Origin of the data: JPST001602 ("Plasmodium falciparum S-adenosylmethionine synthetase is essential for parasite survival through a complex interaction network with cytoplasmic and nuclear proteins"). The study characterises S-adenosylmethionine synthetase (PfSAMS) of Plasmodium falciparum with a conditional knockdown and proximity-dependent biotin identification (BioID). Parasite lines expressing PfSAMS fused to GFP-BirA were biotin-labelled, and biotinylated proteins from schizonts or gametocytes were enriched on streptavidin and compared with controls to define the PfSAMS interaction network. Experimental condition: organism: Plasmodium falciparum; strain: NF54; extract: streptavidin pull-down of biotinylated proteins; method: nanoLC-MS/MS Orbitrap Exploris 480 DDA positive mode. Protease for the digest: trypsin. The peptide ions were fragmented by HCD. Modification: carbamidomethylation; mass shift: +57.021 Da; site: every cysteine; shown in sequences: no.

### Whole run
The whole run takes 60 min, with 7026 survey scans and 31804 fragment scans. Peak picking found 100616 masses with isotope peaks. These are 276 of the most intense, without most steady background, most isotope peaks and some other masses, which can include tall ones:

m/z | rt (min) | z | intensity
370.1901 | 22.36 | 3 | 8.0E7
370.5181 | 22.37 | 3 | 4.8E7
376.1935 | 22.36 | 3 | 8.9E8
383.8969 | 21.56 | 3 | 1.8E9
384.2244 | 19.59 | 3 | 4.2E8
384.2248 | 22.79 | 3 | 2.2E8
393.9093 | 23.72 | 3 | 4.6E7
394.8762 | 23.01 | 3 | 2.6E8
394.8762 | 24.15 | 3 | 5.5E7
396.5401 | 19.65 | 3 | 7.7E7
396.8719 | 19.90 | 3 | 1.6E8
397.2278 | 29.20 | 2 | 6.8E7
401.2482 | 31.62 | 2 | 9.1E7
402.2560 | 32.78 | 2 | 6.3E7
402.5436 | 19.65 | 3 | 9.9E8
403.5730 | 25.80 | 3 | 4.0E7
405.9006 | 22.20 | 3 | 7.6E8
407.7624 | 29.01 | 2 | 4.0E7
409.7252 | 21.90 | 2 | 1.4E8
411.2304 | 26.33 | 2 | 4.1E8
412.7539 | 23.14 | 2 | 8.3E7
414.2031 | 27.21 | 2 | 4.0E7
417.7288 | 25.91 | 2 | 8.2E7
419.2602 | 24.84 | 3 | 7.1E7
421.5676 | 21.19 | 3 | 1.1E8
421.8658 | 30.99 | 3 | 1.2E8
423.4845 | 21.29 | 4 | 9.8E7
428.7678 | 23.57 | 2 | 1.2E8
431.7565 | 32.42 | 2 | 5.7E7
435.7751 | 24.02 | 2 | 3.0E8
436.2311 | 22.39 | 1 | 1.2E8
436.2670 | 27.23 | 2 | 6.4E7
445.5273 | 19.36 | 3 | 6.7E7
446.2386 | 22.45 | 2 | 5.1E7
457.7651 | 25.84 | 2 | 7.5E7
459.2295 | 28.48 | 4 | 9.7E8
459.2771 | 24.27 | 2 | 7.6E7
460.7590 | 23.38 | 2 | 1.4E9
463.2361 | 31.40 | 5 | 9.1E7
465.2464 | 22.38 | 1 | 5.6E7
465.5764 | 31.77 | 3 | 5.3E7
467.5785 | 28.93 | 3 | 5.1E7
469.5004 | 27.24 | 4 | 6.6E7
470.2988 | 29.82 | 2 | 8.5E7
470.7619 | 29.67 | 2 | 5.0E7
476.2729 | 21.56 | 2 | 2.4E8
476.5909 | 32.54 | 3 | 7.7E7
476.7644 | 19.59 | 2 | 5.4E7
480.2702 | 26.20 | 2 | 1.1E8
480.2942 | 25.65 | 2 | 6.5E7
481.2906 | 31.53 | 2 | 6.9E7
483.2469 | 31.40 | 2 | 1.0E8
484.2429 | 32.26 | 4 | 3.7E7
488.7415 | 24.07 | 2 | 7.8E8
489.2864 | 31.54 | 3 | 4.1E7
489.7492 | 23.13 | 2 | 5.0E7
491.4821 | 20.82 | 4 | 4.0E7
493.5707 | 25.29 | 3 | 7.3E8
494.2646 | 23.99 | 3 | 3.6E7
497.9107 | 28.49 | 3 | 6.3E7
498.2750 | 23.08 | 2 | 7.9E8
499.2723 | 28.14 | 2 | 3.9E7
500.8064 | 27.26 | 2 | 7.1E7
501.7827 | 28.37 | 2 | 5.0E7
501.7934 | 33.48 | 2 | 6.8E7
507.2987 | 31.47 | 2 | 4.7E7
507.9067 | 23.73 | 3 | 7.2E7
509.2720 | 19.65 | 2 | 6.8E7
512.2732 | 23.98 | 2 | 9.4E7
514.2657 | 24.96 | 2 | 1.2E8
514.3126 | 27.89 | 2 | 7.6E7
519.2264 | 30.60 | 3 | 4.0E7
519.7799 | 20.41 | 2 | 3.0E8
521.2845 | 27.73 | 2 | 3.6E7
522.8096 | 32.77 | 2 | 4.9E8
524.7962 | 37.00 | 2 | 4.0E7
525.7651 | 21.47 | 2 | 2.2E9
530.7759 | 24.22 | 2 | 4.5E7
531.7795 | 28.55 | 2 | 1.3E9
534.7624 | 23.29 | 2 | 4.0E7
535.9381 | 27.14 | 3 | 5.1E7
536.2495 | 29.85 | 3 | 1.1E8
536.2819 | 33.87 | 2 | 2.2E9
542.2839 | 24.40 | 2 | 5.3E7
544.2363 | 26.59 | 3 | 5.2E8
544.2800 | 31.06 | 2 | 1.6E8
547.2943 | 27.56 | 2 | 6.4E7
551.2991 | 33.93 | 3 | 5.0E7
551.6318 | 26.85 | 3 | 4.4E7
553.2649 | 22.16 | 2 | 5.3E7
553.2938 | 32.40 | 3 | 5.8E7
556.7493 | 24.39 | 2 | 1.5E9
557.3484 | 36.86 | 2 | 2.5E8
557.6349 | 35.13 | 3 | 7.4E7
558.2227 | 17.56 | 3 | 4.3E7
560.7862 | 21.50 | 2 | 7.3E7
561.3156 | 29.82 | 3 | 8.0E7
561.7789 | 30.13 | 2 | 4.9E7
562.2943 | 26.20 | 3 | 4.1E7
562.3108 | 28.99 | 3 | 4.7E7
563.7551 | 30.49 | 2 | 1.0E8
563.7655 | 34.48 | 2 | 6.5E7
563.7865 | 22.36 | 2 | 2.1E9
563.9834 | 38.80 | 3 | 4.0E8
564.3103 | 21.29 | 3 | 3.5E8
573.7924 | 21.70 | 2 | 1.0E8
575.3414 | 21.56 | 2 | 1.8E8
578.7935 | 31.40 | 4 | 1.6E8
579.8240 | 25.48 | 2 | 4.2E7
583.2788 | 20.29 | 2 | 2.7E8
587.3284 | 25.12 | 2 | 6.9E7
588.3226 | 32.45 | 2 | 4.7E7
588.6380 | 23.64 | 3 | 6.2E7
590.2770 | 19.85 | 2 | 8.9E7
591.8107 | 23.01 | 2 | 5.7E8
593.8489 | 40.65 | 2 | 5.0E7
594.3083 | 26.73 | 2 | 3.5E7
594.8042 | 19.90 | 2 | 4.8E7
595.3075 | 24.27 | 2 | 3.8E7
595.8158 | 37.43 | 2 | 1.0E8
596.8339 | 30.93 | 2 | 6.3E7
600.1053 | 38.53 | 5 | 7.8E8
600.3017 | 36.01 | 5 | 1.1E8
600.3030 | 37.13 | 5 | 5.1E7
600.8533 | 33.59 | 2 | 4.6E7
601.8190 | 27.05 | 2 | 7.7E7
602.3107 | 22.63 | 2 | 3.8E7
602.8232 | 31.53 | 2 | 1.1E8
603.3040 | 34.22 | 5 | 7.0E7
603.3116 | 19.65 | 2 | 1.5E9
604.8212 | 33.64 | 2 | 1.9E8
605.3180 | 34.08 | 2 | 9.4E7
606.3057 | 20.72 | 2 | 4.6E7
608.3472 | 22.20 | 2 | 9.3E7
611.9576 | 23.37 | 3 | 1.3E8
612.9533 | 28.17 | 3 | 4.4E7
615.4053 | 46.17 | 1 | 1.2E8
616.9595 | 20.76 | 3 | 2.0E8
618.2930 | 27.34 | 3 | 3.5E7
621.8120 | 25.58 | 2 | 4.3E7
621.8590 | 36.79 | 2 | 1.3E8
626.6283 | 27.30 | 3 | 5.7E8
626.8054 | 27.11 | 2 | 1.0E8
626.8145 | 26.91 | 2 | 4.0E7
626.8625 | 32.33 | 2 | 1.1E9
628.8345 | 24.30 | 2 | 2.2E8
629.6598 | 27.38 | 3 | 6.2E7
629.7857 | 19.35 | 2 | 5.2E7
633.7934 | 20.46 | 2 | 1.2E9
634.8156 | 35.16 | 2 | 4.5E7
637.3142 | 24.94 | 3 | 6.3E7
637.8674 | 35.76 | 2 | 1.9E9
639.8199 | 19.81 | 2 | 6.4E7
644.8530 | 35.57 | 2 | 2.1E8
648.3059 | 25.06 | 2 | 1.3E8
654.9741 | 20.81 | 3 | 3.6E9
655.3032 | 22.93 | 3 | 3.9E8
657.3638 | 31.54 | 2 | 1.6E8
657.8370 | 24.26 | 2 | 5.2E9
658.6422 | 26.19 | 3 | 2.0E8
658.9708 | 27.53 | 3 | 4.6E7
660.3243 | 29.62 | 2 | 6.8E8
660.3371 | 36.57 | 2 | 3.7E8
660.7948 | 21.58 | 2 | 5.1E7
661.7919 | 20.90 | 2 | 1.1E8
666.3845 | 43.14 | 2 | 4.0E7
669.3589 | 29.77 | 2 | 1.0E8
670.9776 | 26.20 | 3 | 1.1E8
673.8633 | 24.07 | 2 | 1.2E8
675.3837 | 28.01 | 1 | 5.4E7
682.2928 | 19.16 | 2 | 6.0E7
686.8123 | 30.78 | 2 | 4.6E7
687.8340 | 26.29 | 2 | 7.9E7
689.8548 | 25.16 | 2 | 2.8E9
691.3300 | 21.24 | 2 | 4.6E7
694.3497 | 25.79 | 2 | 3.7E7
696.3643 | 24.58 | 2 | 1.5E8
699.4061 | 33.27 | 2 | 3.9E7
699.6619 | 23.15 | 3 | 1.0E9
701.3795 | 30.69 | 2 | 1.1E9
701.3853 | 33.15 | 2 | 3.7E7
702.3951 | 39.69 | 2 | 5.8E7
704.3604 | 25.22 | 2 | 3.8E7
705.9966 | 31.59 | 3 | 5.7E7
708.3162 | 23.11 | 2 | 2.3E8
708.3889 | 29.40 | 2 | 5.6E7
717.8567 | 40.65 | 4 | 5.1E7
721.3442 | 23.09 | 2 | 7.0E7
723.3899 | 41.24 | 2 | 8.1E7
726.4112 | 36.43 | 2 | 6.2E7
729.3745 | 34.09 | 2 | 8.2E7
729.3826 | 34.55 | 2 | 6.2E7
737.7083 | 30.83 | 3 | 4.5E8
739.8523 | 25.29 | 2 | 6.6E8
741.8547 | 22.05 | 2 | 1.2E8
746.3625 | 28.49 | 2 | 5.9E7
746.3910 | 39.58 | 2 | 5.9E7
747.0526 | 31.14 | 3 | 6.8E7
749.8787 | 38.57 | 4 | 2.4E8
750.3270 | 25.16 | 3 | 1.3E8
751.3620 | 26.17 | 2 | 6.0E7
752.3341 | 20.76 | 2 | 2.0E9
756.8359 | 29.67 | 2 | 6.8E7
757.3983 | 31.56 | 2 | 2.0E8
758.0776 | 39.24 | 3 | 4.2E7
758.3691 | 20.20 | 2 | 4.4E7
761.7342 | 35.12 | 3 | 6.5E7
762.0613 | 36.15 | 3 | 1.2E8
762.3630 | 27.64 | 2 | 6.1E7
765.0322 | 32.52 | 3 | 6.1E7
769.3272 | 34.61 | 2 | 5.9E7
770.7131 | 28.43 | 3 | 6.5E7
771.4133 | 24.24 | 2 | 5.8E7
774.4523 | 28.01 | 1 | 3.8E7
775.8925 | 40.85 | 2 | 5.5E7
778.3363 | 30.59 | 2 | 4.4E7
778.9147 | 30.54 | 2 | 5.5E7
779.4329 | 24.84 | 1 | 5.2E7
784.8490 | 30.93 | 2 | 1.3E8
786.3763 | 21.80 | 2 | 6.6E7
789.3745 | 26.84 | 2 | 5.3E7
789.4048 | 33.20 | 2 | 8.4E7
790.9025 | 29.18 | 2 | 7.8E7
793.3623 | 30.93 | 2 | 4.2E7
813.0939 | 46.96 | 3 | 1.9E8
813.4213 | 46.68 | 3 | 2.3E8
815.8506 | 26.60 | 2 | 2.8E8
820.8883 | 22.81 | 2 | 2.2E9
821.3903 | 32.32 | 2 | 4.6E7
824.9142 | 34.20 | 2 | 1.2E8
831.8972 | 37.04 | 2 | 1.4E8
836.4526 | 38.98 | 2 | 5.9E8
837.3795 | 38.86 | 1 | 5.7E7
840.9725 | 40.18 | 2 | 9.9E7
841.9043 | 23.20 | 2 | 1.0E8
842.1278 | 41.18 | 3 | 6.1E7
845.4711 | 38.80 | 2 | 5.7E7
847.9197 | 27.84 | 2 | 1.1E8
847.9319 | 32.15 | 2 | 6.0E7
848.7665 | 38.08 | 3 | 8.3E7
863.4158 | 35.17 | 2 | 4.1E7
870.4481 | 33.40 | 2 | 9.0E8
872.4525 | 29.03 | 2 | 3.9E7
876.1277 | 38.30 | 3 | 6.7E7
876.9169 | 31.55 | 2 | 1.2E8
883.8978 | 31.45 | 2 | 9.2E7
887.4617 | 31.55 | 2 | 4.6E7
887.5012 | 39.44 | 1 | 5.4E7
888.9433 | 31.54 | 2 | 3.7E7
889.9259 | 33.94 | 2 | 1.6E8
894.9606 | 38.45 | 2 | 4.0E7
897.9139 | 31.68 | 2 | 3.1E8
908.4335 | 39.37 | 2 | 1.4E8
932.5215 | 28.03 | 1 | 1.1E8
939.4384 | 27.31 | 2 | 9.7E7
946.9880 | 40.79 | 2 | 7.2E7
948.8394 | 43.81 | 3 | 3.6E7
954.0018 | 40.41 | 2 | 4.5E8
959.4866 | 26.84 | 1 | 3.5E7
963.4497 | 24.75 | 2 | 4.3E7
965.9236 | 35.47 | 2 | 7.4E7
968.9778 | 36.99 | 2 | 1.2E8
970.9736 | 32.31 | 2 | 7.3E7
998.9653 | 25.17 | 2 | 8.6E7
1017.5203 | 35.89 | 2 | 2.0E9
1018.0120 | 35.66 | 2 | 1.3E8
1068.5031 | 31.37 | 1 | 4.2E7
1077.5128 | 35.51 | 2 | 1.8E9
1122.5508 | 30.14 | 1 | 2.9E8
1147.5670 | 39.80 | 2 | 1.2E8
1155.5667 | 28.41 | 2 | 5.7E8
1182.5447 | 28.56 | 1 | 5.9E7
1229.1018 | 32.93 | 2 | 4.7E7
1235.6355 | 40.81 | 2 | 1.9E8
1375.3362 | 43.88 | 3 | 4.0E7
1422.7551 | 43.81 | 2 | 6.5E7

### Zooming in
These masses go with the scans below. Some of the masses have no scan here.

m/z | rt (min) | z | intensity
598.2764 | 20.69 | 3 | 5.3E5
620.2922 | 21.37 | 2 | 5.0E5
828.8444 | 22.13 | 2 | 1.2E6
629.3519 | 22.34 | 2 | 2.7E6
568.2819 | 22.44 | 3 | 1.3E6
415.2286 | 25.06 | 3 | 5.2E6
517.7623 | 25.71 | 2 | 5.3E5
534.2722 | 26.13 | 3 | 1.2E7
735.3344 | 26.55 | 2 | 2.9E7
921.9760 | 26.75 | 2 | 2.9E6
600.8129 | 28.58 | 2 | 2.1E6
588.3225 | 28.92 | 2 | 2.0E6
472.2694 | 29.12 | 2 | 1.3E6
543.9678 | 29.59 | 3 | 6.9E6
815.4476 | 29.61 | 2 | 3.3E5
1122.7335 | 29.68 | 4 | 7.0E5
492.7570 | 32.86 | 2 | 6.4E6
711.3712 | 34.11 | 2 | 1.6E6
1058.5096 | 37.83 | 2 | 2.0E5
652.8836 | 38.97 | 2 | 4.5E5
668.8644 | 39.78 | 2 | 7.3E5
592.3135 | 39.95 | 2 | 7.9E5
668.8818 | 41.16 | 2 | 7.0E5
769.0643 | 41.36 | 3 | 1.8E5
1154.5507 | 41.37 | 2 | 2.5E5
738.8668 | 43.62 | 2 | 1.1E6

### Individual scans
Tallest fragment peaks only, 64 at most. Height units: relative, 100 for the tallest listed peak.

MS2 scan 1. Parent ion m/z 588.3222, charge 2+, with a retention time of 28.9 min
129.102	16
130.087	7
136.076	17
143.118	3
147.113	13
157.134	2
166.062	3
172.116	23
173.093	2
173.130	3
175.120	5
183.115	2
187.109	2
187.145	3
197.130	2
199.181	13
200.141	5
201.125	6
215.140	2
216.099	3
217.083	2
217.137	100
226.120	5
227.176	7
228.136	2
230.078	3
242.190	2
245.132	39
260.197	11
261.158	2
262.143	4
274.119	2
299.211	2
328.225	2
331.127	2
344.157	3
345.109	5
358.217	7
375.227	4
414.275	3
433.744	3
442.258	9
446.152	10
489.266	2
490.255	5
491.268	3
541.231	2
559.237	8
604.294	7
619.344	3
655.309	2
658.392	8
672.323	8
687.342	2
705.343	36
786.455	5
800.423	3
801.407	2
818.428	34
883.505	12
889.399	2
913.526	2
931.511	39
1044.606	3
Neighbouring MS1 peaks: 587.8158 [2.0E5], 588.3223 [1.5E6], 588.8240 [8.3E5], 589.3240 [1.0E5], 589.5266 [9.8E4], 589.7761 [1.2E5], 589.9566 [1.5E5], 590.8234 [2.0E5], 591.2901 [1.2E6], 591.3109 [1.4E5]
Assignments:
* 147.113 = y1 +K
* 260.197 = y2 +I
* 375.227 = y3 +D
* 490.255 = y4 +D
* 604.294 = y5 +N
* 705.343 = y6 +T
* 818.428 = y7 +I
* 931.511 = y8 +I
* 1044.606 = y9 +I
* 245.132 = b2 +MI
* 358.217 = b3 +I
* 129.102 = y1-H2O
* 130.087 = y1-NH3
* 800.423 = y7-H2O
* 217.137 = a2
* 187.145 = int. IT-CO
* 197.130 = int. IT-H2O
* 199.181 = int. II-CO
* 215.140 = int. IT
* 216.099 = int. TN
* 227.176 = int. II
* 230.078 = int. ND
* 328.225 = int. IIT
* 331.127 = int. TND
* 446.152 = int. TNDD
Candidates, best first:
#1 MIIITNDDIK 0.99

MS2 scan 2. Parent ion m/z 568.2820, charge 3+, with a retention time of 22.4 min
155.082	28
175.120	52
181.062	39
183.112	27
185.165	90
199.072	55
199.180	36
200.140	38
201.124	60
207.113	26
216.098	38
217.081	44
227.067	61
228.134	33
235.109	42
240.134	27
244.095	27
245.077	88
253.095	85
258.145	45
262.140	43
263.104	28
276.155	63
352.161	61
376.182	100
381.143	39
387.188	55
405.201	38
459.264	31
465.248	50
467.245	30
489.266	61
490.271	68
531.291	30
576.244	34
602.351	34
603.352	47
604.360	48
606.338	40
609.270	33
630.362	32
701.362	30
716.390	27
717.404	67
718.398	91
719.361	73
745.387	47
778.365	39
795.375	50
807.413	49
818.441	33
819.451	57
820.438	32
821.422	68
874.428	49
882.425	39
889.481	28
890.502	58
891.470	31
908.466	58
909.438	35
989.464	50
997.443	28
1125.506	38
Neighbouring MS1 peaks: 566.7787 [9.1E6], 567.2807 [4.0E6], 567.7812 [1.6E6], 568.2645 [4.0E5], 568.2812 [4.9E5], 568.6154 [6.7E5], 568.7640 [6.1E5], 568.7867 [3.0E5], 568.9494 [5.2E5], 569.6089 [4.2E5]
Assignments:
* 276.155 = y2 +EK
* 405.201 = y3 +E
* 719.361 = y6 +SNI
* 882.425 = y7 +Y
* 997.443 = y8 +D
* 1125.506 = y9 +Q
* 795.375 = y13++
* 465.248 = b4
* 821.422 = b7 +IQD
* 258.145 = y2-H2O
* 387.188 = y3-H2O
* 701.362 = y6-H2O
* 185.165 = a2
* 352.161 = int. VDH
Candidates, best first:
#1 IVDHIQDYSNIEEK 0.99

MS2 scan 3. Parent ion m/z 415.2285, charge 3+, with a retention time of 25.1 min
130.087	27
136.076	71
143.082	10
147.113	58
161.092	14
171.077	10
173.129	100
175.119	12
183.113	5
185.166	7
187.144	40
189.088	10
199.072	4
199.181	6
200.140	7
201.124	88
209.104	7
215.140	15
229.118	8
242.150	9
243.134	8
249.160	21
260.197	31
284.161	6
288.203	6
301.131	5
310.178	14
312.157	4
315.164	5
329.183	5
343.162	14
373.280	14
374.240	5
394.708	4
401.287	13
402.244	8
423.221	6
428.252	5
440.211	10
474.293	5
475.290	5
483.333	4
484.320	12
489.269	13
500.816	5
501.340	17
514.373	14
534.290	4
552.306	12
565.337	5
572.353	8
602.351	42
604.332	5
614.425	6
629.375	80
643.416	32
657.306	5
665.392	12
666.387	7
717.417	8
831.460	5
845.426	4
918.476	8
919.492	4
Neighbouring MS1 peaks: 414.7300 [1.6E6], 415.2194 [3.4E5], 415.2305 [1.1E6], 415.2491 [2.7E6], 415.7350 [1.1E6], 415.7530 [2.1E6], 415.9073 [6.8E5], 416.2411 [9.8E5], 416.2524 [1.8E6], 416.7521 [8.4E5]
Assignments:
* 147.113 = y1 +K
* 260.197 = y2 +L
* 474.293 = y4 +VD
* 657.306 = b5
* 130.087 = y1-NH3
* 249.160 = a2
* 136.076 = imm. Y
Candidates, best first:
#1 LYHNELVDLK 0.90

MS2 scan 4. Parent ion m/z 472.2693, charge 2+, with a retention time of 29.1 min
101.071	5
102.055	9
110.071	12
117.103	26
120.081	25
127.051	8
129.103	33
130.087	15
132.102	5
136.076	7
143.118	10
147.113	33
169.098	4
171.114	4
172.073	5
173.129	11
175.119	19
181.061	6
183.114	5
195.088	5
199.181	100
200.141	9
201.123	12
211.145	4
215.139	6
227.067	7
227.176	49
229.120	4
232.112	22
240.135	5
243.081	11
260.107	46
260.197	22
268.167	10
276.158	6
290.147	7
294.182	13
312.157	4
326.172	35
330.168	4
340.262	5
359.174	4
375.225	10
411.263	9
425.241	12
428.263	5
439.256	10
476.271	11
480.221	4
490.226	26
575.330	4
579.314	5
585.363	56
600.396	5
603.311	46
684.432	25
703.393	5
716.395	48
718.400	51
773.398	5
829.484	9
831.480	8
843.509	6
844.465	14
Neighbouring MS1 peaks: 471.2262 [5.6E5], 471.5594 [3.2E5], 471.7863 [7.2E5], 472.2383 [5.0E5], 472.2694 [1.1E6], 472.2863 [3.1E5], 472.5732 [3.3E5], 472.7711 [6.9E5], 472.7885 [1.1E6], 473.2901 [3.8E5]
Assignments:
* 147.113 = y1 +K
* 260.197 = y2 +I
* 375.225 = y3 +D
* 585.363 = y5 +PL
* 684.432 = y6 +V
* 844.465 = y7 +C
* 260.107 = b2 +VC
* 359.174 = b3 +V
* 129.103 = y1-H2O
* 130.087 = y1-NH3
* 232.112 = a2
* 326.172 = int. PLD
* 425.241 = int. VPLD
* 439.256 = int. PLDI
Candidates, best first:
#1 VCVPLDIK 0.99

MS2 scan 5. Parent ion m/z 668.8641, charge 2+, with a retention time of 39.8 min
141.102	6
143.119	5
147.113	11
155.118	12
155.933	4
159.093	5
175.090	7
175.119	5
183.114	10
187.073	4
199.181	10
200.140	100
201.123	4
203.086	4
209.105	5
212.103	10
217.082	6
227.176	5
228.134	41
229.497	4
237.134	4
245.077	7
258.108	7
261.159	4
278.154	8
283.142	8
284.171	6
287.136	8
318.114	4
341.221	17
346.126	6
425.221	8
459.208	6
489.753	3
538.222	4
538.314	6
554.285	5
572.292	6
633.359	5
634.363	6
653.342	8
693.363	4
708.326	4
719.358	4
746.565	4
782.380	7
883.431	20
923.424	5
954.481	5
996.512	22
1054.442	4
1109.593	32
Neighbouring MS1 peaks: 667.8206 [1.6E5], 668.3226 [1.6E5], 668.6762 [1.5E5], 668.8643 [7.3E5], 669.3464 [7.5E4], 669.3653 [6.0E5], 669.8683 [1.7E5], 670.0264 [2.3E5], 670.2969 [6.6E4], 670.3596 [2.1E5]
Assignments:
* 147.113 = y1 +K
* 278.154 = y2 +M
* 425.221 = y3 +F
* 538.314 = y4 +L
* 653.342 = y5 +D
* 782.380 = y6 +E
* 883.431 = y7 +T
* 996.512 = y8 +L
* 1109.593 = y9 +L
* 228.134 = b2 +NI
* 341.221 = b3 +L
* 489.753 = y8-H2O++
* 200.140 = a2
* 199.181 = int. IL-CO
* 217.082 = int. ED-CO
* 227.176 = int. IL
* 245.077 = int. ED
* 261.159 = int. LF
* 346.126 = int. TED
* 459.208 = int. LTED
Candidates, best first:
#1 NILLTEDLFMK 0.99

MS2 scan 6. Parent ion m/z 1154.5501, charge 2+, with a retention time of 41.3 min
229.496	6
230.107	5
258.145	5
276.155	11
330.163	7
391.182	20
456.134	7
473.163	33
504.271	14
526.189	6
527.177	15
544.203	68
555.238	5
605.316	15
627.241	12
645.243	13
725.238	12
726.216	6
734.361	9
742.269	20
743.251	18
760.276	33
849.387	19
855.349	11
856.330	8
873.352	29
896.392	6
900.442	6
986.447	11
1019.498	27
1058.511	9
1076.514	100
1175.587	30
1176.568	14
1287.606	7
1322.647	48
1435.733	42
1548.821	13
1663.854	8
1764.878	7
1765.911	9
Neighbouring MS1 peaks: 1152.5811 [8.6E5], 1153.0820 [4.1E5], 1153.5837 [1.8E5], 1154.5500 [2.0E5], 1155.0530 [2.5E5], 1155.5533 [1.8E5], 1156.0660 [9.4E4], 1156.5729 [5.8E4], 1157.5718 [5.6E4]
Assignments:
* 276.155 = y2 +EK
* 391.182 = y3 +D
* 504.271 = y4 +I
* 605.316 = y5 +T
* 734.361 = y6 +E
* 849.387 = y7 +D
* 1019.498 = y9 +GI
* 1076.514 = y10 +G
* 1175.587 = y11 +V
* 1322.647 = y12 +F
* 1435.733 = y13 +L
* 1548.821 = y14 +I
* 1663.854 = y15 +D
* 1764.878 = y16 +T
* 473.163 = b4
* 544.203 = b5 +A
* 645.243 = b6 +T
* 760.276 = b7 +D
* 873.352 = b8 +I
* 986.447 = b9 +L
* 258.145 = y2-H2O
* 1058.511 = y10-H2O
* 456.134 = b4-NH3
* 526.189 = b5-H2O
* 527.177 = b5-NH3
* 627.241 = b6-H2O
* 742.269 = b7-H2O
* 743.251 = b7-NH3
* 855.349 = b8-H2O
* 856.330 = b8-NH3
Candidates, best first:
#1 (+42.01)-SDNNATDILFVGGIDETIDEK 0.99

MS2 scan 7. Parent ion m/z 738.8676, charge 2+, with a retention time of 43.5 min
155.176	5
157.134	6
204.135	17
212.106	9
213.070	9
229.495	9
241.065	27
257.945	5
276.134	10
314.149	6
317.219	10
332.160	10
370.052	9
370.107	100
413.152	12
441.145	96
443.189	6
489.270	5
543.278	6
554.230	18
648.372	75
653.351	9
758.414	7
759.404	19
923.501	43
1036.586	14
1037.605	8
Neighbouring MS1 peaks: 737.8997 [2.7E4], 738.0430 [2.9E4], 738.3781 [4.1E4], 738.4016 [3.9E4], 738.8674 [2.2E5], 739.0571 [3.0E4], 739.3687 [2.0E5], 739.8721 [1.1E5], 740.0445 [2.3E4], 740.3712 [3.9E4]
Assignments: none made
Candidates, best first: no confident match

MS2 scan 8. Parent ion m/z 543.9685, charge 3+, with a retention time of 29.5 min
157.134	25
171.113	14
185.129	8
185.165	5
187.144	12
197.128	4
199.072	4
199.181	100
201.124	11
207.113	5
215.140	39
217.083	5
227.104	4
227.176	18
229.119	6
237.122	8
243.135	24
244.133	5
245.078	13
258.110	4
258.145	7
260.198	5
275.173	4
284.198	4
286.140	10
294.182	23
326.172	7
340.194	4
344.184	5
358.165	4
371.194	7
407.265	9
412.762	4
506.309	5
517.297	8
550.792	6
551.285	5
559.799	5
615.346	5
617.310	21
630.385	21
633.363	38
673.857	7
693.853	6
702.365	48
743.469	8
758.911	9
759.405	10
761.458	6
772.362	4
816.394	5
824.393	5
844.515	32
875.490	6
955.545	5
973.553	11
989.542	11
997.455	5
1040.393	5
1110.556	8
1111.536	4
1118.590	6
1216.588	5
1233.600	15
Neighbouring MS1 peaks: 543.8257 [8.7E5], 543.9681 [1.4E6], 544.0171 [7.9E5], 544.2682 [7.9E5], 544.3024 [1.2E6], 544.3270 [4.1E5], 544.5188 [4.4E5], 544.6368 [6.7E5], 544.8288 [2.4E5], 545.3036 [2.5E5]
Assignments:
* 294.182 = y2 +FK
* 407.265 = y3 +L
* 633.363 = y5 +PE
* 761.458 = y6 +K
* 875.490 = y7 +N
* 989.542 = y8 +N
* 1118.590 = y9 +E
* 559.799 = y9++
* 1233.600 = y10 +D
* 617.310 = y10++
* 673.857 = y11++ +I
* 702.365 = y12++ +G
* 758.911 = y13++ +I
* 227.176 = b2 +II
* 284.198 = b3 +G
* 615.346 = y5-H2O
* 550.792 = y9-H2O++
* 551.285 = y9-NH3++
* 1216.588 = y10-NH3
* 693.853 = y12-NH3++
* 199.181 = a2
* 171.113 = int. IG
* 201.124 = int. ID-CO
* 215.140 = int. EL-CO
* 217.083 = int. DE-CO
* 227.104 = int. PE
* 229.119 = int. ID
* 243.135 = int. EL
* 245.078 = int. DE
* 286.140 = int. GID
* 358.165 = int. IDE
Candidates, best first:
#1 IIGIDENNKPELFK 0.99

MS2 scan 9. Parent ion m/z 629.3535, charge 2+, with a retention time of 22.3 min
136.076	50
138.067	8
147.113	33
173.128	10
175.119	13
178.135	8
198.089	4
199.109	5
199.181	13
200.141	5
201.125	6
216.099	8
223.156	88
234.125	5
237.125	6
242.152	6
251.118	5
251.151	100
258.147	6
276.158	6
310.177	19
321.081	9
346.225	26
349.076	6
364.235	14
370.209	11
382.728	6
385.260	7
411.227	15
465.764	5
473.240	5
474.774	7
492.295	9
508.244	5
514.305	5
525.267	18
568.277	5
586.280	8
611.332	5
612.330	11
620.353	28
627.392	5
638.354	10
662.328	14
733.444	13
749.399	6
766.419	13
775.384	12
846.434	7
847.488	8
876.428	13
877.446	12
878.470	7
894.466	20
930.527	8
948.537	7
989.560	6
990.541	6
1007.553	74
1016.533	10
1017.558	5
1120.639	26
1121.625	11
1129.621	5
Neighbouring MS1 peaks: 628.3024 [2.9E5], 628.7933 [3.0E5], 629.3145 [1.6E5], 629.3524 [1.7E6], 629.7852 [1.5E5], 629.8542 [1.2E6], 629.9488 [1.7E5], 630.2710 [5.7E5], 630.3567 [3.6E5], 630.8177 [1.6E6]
Assignments:
* 147.113 = y1 +K
* 310.177 = y2 +Y
* 411.227 = y3 +T
* 525.267 = y4 +N
* 638.354 = y5 +I
* 766.419 = y6 +Q
* 894.466 = y7 +Q
* 1007.553 = y8 +L
* 1120.639 = y9 +L
* 251.151 = b2 +HL
* 364.235 = b3 +L
* 492.295 = b4 +Q
* 620.353 = b5 +Q
* 733.444 = b6 +I
* 847.488 = b7 +N
* 948.537 = b8 +T
* 474.774 = b8++
* 508.244 = y4-NH3
* 877.446 = y7-NH3
* 989.560 = y8-H2O
* 990.541 = y8-NH3
* 346.225 = b3-H2O
* 930.527 = b8-H2O
* 465.764 = b8-H2O++
* 223.156 = a2
* 198.089 = int. NT-H2O
* 216.099 = int. NT
* 242.152 = int. LQ
* 370.209 = int. LQQ
* 136.076 = imm. Y
Candidates, best first:
#1 HLLQQINTYK 0.99

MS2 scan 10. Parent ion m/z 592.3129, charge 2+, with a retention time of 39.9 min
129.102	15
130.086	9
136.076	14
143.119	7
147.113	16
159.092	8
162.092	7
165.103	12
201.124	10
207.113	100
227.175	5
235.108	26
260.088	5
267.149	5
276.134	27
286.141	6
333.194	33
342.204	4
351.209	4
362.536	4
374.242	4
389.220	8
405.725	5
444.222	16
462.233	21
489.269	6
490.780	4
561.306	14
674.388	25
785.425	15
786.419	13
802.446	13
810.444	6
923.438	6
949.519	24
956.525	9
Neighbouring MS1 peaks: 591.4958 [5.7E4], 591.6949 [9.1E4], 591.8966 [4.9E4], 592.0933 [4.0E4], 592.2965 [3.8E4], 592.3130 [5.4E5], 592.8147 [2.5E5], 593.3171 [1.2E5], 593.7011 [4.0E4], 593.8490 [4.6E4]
Assignments:
* 147.113 = y1 +K
* 333.194 = y2 +W
* 462.233 = y3 +E
* 561.306 = y4 +V
* 674.388 = y5 +L
* 802.446 = y6 +Q
* 949.519 = y7 +F
* 235.108 = b2 +SF
* 129.102 = y1-H2O
* 130.086 = y1-NH3
* 444.222 = y3-H2O
* 785.425 = y6-NH3
* 207.113 = a2
* 276.134 = int. FQ
* 342.204 = int. LVE
* 389.220 = int. FQL
* 159.092 = imm. W
Candidates, best first:
#1 SFFQLVEWK 0.99

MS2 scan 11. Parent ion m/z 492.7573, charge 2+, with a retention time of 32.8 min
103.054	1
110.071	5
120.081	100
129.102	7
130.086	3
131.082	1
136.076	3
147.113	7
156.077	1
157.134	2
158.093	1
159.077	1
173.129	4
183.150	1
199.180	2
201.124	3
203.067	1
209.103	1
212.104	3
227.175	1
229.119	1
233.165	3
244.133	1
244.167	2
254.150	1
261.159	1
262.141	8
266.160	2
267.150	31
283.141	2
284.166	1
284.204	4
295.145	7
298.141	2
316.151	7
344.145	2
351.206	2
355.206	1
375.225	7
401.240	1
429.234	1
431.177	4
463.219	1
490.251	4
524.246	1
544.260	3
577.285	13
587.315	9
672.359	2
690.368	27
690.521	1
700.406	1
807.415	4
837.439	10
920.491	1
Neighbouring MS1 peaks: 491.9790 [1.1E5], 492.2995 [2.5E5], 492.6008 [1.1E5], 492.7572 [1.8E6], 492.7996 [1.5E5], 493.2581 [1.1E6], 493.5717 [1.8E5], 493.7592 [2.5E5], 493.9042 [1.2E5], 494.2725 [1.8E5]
Assignments:
* 147.113 = y1 +K
* 262.141 = y2 +D
* 375.225 = y3 +L
* 490.251 = y4 +D
* 577.285 = y5 +S
* 690.368 = y6 +L
* 837.439 = y7 +F
* 295.145 = b2 +FF
* 129.102 = y1-H2O
* 130.086 = y1-NH3
* 244.133 = y2-H2O
* 672.359 = y6-H2O
* 267.150 = a2
* 173.129 = int. LS-CO
* 201.124 = int. LS
* 203.067 = int. SD
* 229.119 = int. DL
* 233.165 = int. FL-CO
* 261.159 = int. FL
* 298.141 = int. LSD-H2O
* 316.151 = int. LSD
* 344.145 = int. DLD
* 429.234 = int. LSDL
* 431.177 = int. SDLD
* 463.219 = int. FLSD
* 120.081 = imm. F
Candidates, best first:
#1 FFLSDLDK 0.99

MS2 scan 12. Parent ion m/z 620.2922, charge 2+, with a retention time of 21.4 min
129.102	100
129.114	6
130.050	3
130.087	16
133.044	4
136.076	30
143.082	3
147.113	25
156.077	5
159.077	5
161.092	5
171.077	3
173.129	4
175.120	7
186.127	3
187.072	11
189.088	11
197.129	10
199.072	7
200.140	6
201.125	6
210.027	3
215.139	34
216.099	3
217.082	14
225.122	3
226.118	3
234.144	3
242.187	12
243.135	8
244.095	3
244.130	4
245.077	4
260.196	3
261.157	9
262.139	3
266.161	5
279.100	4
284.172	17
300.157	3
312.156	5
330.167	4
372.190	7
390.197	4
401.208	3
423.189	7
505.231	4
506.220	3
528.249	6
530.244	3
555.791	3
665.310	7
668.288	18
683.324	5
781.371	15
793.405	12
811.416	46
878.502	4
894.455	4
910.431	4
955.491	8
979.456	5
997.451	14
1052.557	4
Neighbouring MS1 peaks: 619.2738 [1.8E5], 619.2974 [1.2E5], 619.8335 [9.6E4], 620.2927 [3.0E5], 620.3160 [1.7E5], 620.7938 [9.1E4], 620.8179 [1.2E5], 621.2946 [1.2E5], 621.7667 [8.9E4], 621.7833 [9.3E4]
Assignments:
* 147.113 = y1 +K
* 261.157 = y2 +N
* 390.197 = y3 +E
* 505.231 = y4 +D
* 668.288 = y5 +Y
* 781.371 = y6 +I
* 910.431 = y7 +E
* 997.451 = y8 +S
* 243.135 = b2 +EL
* 330.167 = b3 +S
* 129.102 = y1-H2O
* 130.087 = y1-NH3
* 244.130 = y2-NH3
* 372.190 = y3-H2O
* 979.456 = y8-H2O
* 225.122 = b2-H2O
* 312.156 = b3-H2O
* 215.139 = a2
* 136.076 = imm. Y
Candidates, best first:
#1 ELSEIYDENK 0.99

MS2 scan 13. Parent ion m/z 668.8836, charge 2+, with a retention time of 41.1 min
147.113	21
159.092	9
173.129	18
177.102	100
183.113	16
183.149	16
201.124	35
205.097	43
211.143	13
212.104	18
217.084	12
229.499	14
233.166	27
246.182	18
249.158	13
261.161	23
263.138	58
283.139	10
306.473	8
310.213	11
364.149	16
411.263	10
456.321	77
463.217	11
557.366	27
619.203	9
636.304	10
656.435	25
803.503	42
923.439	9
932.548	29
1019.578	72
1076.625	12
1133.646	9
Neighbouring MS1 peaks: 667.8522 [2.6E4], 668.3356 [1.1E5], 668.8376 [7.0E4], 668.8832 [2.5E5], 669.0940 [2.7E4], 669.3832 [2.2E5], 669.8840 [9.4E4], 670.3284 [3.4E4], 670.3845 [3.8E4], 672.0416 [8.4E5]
Assignments:
* 147.113 = y1 +K
* 246.182 = y2 +V
* 456.321 = y4 +PI
* 557.366 = y5 +T
* 656.435 = y6 +V
* 803.503 = y7 +F
* 932.548 = y8 +E
* 1019.578 = y9 +S
* 205.097 = b2 +GF
* 177.102 = a2
* 173.129 = int. LS-CO
* 183.113 = int. LS-H2O
* 183.149 = int. PI-CO
* 201.124 = int. LS
* 211.143 = int. PI
* 217.084 = int. SE
* 233.166 = int. FL-CO
* 261.161 = int. FL
* 310.213 = int. PIV
* 364.149 = int. SEF
* 411.263 = int. VTPI
* 463.217 = int. SEFV
Candidates, best first:
#1 GFLSEFVTPIVK 0.99

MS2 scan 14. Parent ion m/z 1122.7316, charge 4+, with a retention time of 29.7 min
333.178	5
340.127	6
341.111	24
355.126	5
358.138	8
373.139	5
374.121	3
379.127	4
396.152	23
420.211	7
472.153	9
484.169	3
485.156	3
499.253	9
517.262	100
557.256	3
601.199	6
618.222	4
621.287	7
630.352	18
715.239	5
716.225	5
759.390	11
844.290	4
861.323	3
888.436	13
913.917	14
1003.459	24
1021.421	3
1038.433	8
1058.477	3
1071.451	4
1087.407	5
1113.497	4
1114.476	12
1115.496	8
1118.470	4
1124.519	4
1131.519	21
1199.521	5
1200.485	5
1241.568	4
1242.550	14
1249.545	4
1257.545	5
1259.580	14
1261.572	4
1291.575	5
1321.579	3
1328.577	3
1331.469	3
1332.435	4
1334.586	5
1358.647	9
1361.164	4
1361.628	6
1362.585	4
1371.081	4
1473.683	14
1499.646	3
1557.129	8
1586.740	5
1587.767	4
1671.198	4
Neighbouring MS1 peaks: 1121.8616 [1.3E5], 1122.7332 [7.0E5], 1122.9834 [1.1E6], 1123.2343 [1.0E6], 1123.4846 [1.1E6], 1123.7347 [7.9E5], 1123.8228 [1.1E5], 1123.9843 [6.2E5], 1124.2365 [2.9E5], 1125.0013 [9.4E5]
Assignments:
* 333.178 = y3 +EGK
* 420.211 = y4 +S
* 517.262 = y5 +P
* 630.352 = y6 +L
* 759.390 = y7 +E
* 888.436 = y8 +E
* 1003.459 = y9 +D
* 1131.519 = y10 +Q
* 1259.580 = y11 +Q
* 1358.647 = y12 +V
* 1473.683 = y13 +D
* 1586.740 = y14 +L
* 358.138 = b3 +QND
* 618.222 = b5 +ME
* 1087.407 = b17++
* 499.253 = y5-H2O
* 1113.497 = y10-H2O
* 557.256 = y10-H2O++
* 1241.568 = y11-H2O
* 1242.550 = y11-NH3
* 621.287 = y11-H2O++
* 340.127 = b3-H2O
* 341.111 = b3-NH3
* 472.153 = b4-NH3
* 601.199 = b5-NH3
* 715.239 = b6-H2O
* 716.225 = b6-NH3
* 844.290 = b7-NH3
* 1557.129 = b25-NH3++
* 1118.470 = prec-NH3++++
* 355.126 = int. EDQ-H2O
* 373.139 = int. EDQ
* 374.121 = int. DEE
Candidates, best first:
#1 QNDMEDQEDNEEYKFEEENKEDLLDVQQDEELPSEGK 0.90

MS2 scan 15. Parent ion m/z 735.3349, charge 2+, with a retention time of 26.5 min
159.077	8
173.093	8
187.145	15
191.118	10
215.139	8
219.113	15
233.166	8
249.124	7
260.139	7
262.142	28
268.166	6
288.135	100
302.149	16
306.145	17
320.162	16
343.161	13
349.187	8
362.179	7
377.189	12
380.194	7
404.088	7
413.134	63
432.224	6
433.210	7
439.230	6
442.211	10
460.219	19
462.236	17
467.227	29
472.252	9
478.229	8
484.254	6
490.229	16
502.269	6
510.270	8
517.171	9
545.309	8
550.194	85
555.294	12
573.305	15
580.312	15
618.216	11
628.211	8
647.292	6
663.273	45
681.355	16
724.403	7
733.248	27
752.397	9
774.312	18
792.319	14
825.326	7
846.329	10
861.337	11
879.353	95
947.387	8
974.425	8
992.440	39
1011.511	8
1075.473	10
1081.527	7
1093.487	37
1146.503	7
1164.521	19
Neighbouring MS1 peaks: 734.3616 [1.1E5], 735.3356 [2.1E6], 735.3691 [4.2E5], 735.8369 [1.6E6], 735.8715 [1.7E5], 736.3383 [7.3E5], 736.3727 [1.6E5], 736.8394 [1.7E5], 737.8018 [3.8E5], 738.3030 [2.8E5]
Assignments: none made
Candidates, best first: no confident match

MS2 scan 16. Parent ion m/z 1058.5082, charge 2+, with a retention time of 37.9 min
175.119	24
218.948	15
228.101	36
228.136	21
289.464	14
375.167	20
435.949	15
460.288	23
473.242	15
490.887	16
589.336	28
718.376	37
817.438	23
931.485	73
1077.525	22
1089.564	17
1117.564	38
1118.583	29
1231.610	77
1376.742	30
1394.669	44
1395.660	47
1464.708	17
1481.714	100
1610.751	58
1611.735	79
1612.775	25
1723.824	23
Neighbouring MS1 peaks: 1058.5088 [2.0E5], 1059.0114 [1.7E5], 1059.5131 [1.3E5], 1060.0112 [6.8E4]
Assignments:
* 175.119 = y1 +R
* 460.288 = y4 +AIT
* 589.336 = y5 +E
* 718.376 = y6 +E
* 817.438 = y7 +V
* 931.485 = y8 +N
* 1117.564 = y9 +W
* 1231.610 = y10 +N
* 1394.669 = y11 +Y
* 1481.714 = y12 +S
* 1610.751 = y13 +E
* 1723.824 = y14 +L
* 228.101 = b3-H2O
* 375.167 = b4-H2O
Candidates, best first:
#1 ASSFLESYNWNVEEAITR 0.99

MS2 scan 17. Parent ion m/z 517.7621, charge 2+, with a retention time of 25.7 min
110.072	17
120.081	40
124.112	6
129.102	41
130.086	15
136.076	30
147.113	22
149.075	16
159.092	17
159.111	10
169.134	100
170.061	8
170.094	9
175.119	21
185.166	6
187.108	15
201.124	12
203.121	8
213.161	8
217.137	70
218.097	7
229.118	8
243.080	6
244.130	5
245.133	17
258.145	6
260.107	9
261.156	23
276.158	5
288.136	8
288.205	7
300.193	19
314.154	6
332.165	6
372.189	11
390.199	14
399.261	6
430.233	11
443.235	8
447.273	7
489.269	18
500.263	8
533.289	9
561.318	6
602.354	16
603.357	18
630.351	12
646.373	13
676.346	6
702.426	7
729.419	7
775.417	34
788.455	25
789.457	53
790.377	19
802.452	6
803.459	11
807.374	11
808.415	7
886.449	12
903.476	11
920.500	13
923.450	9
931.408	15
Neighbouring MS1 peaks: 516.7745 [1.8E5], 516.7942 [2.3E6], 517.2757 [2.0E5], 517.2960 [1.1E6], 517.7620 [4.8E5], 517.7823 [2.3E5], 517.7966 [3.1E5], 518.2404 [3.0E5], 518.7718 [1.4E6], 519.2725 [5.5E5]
Assignments:
* 175.119 = y1 +R
* 288.205 = y2 +I
* 533.289 = y4 +NM
* 646.373 = y5 +L
* 775.417 = y6 +E
* 903.476 = y7 +Q
* 260.107 = b2 +MQ
* 886.449 = y7-NH3
* 443.235 = y7-H2O++
* 243.080 = b2-NH3
Candidates, best first:
#1 MQELNMIR 0.90

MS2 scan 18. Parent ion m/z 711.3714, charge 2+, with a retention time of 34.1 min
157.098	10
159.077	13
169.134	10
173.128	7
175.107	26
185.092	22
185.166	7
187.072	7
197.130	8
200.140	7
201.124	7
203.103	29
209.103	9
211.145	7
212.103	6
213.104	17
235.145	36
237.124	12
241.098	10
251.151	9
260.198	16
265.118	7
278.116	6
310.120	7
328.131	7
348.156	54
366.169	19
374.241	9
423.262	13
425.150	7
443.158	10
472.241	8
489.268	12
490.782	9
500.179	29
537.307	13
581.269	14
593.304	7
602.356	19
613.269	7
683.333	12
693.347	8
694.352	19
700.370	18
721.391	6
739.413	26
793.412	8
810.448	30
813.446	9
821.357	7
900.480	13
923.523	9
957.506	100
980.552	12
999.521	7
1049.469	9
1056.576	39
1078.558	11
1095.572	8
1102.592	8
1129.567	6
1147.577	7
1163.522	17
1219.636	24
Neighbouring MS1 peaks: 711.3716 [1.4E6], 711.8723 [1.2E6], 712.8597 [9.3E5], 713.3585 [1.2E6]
Assignments:
* 260.198 = y2 +LK
* 423.262 = y3 +Y
* 537.307 = y4 +N
* 700.370 = y5 +Y
* 813.446 = y6 +L
* 900.480 = y7 +S
* 957.506 = y8 +G
* 1056.576 = y9 +V
* 1219.636 = y10 +Y
* 203.103 = b2 +TT
* 366.169 = b3 +Y
* 185.092 = b2-H2O
* 348.156 = b3-H2O
* 175.107 = a2
* 157.098 = int. VG
* 173.128 = int. SL-CO
* 201.124 = int. SL
* 237.124 = int. TY-CO
* 265.118 = int. TY
* 278.116 = int. YN
Candidates, best first:
#1 TTYVGSLYNYLK 0.99

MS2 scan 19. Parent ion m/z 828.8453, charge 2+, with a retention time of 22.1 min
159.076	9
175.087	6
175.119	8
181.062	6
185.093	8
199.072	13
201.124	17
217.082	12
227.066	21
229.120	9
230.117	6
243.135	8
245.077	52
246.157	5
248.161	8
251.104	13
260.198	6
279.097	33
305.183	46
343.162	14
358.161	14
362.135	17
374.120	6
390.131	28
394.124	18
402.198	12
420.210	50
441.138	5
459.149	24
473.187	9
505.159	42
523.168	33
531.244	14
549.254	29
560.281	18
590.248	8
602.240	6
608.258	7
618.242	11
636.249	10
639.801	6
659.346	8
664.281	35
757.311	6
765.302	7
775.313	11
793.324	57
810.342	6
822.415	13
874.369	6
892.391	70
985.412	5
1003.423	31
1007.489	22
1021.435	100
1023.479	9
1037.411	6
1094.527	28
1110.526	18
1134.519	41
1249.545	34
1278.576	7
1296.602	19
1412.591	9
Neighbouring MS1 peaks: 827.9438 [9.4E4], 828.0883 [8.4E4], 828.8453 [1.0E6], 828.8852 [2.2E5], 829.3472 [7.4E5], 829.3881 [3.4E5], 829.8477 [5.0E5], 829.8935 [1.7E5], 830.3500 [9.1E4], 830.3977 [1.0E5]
Assignments:
* 248.161 = y2 +TK
* 305.183 = y3 +G
* 420.210 = y4 +N(+0.98)
* 549.254 = y5 +E
* 664.281 = y6 +D
* 793.324 = y7 +E
* 892.391 = y8 +V
* 1021.435 = y9 +E
* 1134.519 = y10 +I
* 1249.545 = y11 +D
* 245.077 = b2 +ED
* 523.168 = b4 +YD
* 636.249 = b5 +I
* 765.302 = b6 +E
* 402.198 = y4-H2O
* 531.244 = y5-H2O
* 775.313 = y7-H2O
* 1003.423 = y9-H2O
* 227.066 = b2-H2O
* 390.131 = b3-H2O
* 505.159 = b4-H2O
* 618.242 = b5-H2O
* 217.082 = a2
* 608.258 = a5
* 159.076 = int. GT
* 201.124 = int. DI-CO
* 229.120 = int. DI
* 243.135 = int. IE
* 251.104 = int. DY-CO
* 279.097 = int. DY
* 358.161 = int. DIE
* 374.120 = int. EDE
* 394.124 = int. DYD
* 473.187 = int. EVED
Candidates, best first:
#1 EDYDIEVEDEN(+0.98)GTK 0.99

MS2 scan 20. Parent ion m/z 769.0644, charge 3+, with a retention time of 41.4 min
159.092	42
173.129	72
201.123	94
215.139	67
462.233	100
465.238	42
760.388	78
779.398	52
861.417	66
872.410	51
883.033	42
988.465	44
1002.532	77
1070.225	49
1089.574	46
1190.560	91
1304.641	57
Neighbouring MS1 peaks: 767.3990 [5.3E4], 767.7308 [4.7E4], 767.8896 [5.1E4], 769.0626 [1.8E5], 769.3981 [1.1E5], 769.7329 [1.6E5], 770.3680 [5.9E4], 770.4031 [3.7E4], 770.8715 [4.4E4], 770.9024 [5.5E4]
Assignments:
* 462.233 = y4
* 760.388 = y7 +NAL
* 1002.532 = y9 +IE
* 861.417 = b7
* 1190.560 = b10 +TID
* 872.410 = y8-NH3
* 173.129 = int. LS-CO
* 201.123 = int. LS
* 215.139 = int. IT
Candidates, best first:
#1 KFQDDNITIDIIENALSNNK 0.90

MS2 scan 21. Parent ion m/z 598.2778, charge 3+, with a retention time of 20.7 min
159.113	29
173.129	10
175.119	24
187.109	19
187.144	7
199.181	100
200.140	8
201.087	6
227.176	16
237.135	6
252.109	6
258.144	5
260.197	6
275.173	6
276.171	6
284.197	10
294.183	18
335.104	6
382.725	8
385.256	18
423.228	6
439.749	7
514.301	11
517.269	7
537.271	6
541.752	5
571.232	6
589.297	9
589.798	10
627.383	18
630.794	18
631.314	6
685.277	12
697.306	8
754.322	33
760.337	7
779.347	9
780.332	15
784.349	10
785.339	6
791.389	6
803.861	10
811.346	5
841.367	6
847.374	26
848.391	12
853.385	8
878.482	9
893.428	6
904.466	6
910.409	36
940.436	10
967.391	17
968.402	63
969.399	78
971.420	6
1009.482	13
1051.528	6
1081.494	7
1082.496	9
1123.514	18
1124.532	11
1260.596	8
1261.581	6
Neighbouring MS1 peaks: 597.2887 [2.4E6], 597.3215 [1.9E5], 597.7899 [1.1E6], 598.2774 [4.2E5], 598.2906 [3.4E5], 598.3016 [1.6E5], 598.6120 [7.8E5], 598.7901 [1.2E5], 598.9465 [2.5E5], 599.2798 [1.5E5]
Assignments:
* 294.183 = y2 +FK
* 423.228 = y3 +E
* 537.271 = y4 +N
* 697.306 = y5 +C
* 754.322 = y6 +G
* 853.385 = y7 +V
* 910.409 = y8 +G
* 1009.482 = y9 +V
* 1123.514 = y10 +N
* 1260.596 = y11 +H
* 630.794 = y11++
* 760.337 = y13++ +CV
* 803.861 = y14++ +S
* 847.374 = y15++ +S
* 187.109 = b2 +VS
* 784.349 = b7
* 940.436 = b9 +VG
* 276.171 = y2-H2O
* 159.113 = a2
* 335.104 = int. SSC
Candidates, best first:
#1 VSSCVHNVGVGCNEFK 0.99

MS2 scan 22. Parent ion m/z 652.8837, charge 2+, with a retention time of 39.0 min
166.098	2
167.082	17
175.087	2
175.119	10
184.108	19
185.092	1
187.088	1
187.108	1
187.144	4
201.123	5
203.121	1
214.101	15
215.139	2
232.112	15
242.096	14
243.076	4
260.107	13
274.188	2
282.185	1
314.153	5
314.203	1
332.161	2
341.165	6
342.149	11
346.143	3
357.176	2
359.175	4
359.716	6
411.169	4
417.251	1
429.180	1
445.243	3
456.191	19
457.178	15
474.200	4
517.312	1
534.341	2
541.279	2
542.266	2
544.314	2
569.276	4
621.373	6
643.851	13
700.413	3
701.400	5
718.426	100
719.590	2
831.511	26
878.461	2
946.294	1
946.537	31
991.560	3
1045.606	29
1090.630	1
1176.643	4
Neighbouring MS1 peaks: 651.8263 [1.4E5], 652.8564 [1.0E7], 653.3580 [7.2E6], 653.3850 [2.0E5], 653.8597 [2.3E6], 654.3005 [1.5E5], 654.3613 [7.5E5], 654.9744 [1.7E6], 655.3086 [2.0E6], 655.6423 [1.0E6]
Assignments:
* 175.119 = y1 +R
* 878.461 = y7
* 991.560 = y8 +I
* 1090.630 = y9 +V
* 215.139 = b2 +TL
* 314.203 = b3 +V
* 946.537 = b8
* 187.144 = a2
Candidates, best first:
#1 TLVINLEYALR 0.90
Likely also present: QMVDIPSFLVR [z=2] - b2 260.107, y2 274.188, b3 359.175, b4 474.200, y4 534.341, y5 621.373, y6 718.426, y7 831.511, y9 1045.606, y10 1176.643

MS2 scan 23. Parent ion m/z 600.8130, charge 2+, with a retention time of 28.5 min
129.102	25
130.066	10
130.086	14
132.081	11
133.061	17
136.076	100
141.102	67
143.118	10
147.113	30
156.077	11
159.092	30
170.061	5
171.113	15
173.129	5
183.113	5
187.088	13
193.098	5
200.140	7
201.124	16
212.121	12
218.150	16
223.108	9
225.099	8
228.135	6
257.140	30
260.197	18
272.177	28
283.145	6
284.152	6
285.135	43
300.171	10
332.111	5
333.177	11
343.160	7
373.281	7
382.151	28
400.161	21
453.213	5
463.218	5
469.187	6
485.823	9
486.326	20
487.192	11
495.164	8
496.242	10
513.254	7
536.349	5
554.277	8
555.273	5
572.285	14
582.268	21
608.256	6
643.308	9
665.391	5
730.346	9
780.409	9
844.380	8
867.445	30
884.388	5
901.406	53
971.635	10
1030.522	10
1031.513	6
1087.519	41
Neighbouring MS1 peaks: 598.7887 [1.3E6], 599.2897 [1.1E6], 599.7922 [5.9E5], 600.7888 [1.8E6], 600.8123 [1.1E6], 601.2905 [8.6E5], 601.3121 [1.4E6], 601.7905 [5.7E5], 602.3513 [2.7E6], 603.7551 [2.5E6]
Assignments:
* 147.113 = y1 +K
* 260.197 = y2 +L
* 373.281 = y3 +I
* 536.349 = y4 +Y
* 665.391 = y5 +E
* 780.409 = y6 +D
* 867.445 = y7 +S
* 1030.522 = y8 +Y
* 1087.519 = y9 +G
* 171.113 = b2 +LG
* 129.102 = y1-H2O
* 130.086 = y1-NH3
* 143.118 = a2
* 332.111 = int. SDE
* 136.076 = imm. Y
Candidates, best first:
#1 LGYSDEYILK 0.99

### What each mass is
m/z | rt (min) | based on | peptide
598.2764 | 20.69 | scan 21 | VSSCVHNVGVGCNEFK
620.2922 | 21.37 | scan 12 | ELSEIYDENK
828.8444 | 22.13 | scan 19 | EDYDIEVEDEN(+0.98)GTK
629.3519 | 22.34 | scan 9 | HLLQQINTYK
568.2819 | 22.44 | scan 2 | IVDHIQDYSNIEEK
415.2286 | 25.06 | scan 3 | LYHNELVDLK
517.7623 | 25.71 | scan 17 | MQELNMIR
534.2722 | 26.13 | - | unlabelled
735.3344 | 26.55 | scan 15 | unlabelled
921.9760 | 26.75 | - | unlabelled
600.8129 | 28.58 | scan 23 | LGYSDEYILK
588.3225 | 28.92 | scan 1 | MIIITNDDIK
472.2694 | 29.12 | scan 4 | VCVPLDIK
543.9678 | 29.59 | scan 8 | IIGIDENNKPELFK
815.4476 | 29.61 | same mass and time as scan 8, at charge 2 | IIGIDENNKPELFK
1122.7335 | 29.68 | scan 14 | QNDMEDQEDNEEYKFEEENKEDLLDVQQDEELPSEGK
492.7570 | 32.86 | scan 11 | FFLSDLDK
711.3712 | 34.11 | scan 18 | TTYVGSLYNYLK
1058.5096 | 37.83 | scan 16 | ASSFLESYNWNVEEAITR
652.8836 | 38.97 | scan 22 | TLVINLEYALR
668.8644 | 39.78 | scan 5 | NILLTEDLFMK
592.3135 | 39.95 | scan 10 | SFFQLVEWK
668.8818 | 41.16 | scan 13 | GFLSEFVTPIVK
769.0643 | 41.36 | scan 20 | KFQDDNITIDIIENALSNNK
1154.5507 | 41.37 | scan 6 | (+42.01)-SDNNATDILFVGGIDETIDEK
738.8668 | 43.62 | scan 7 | unlabelled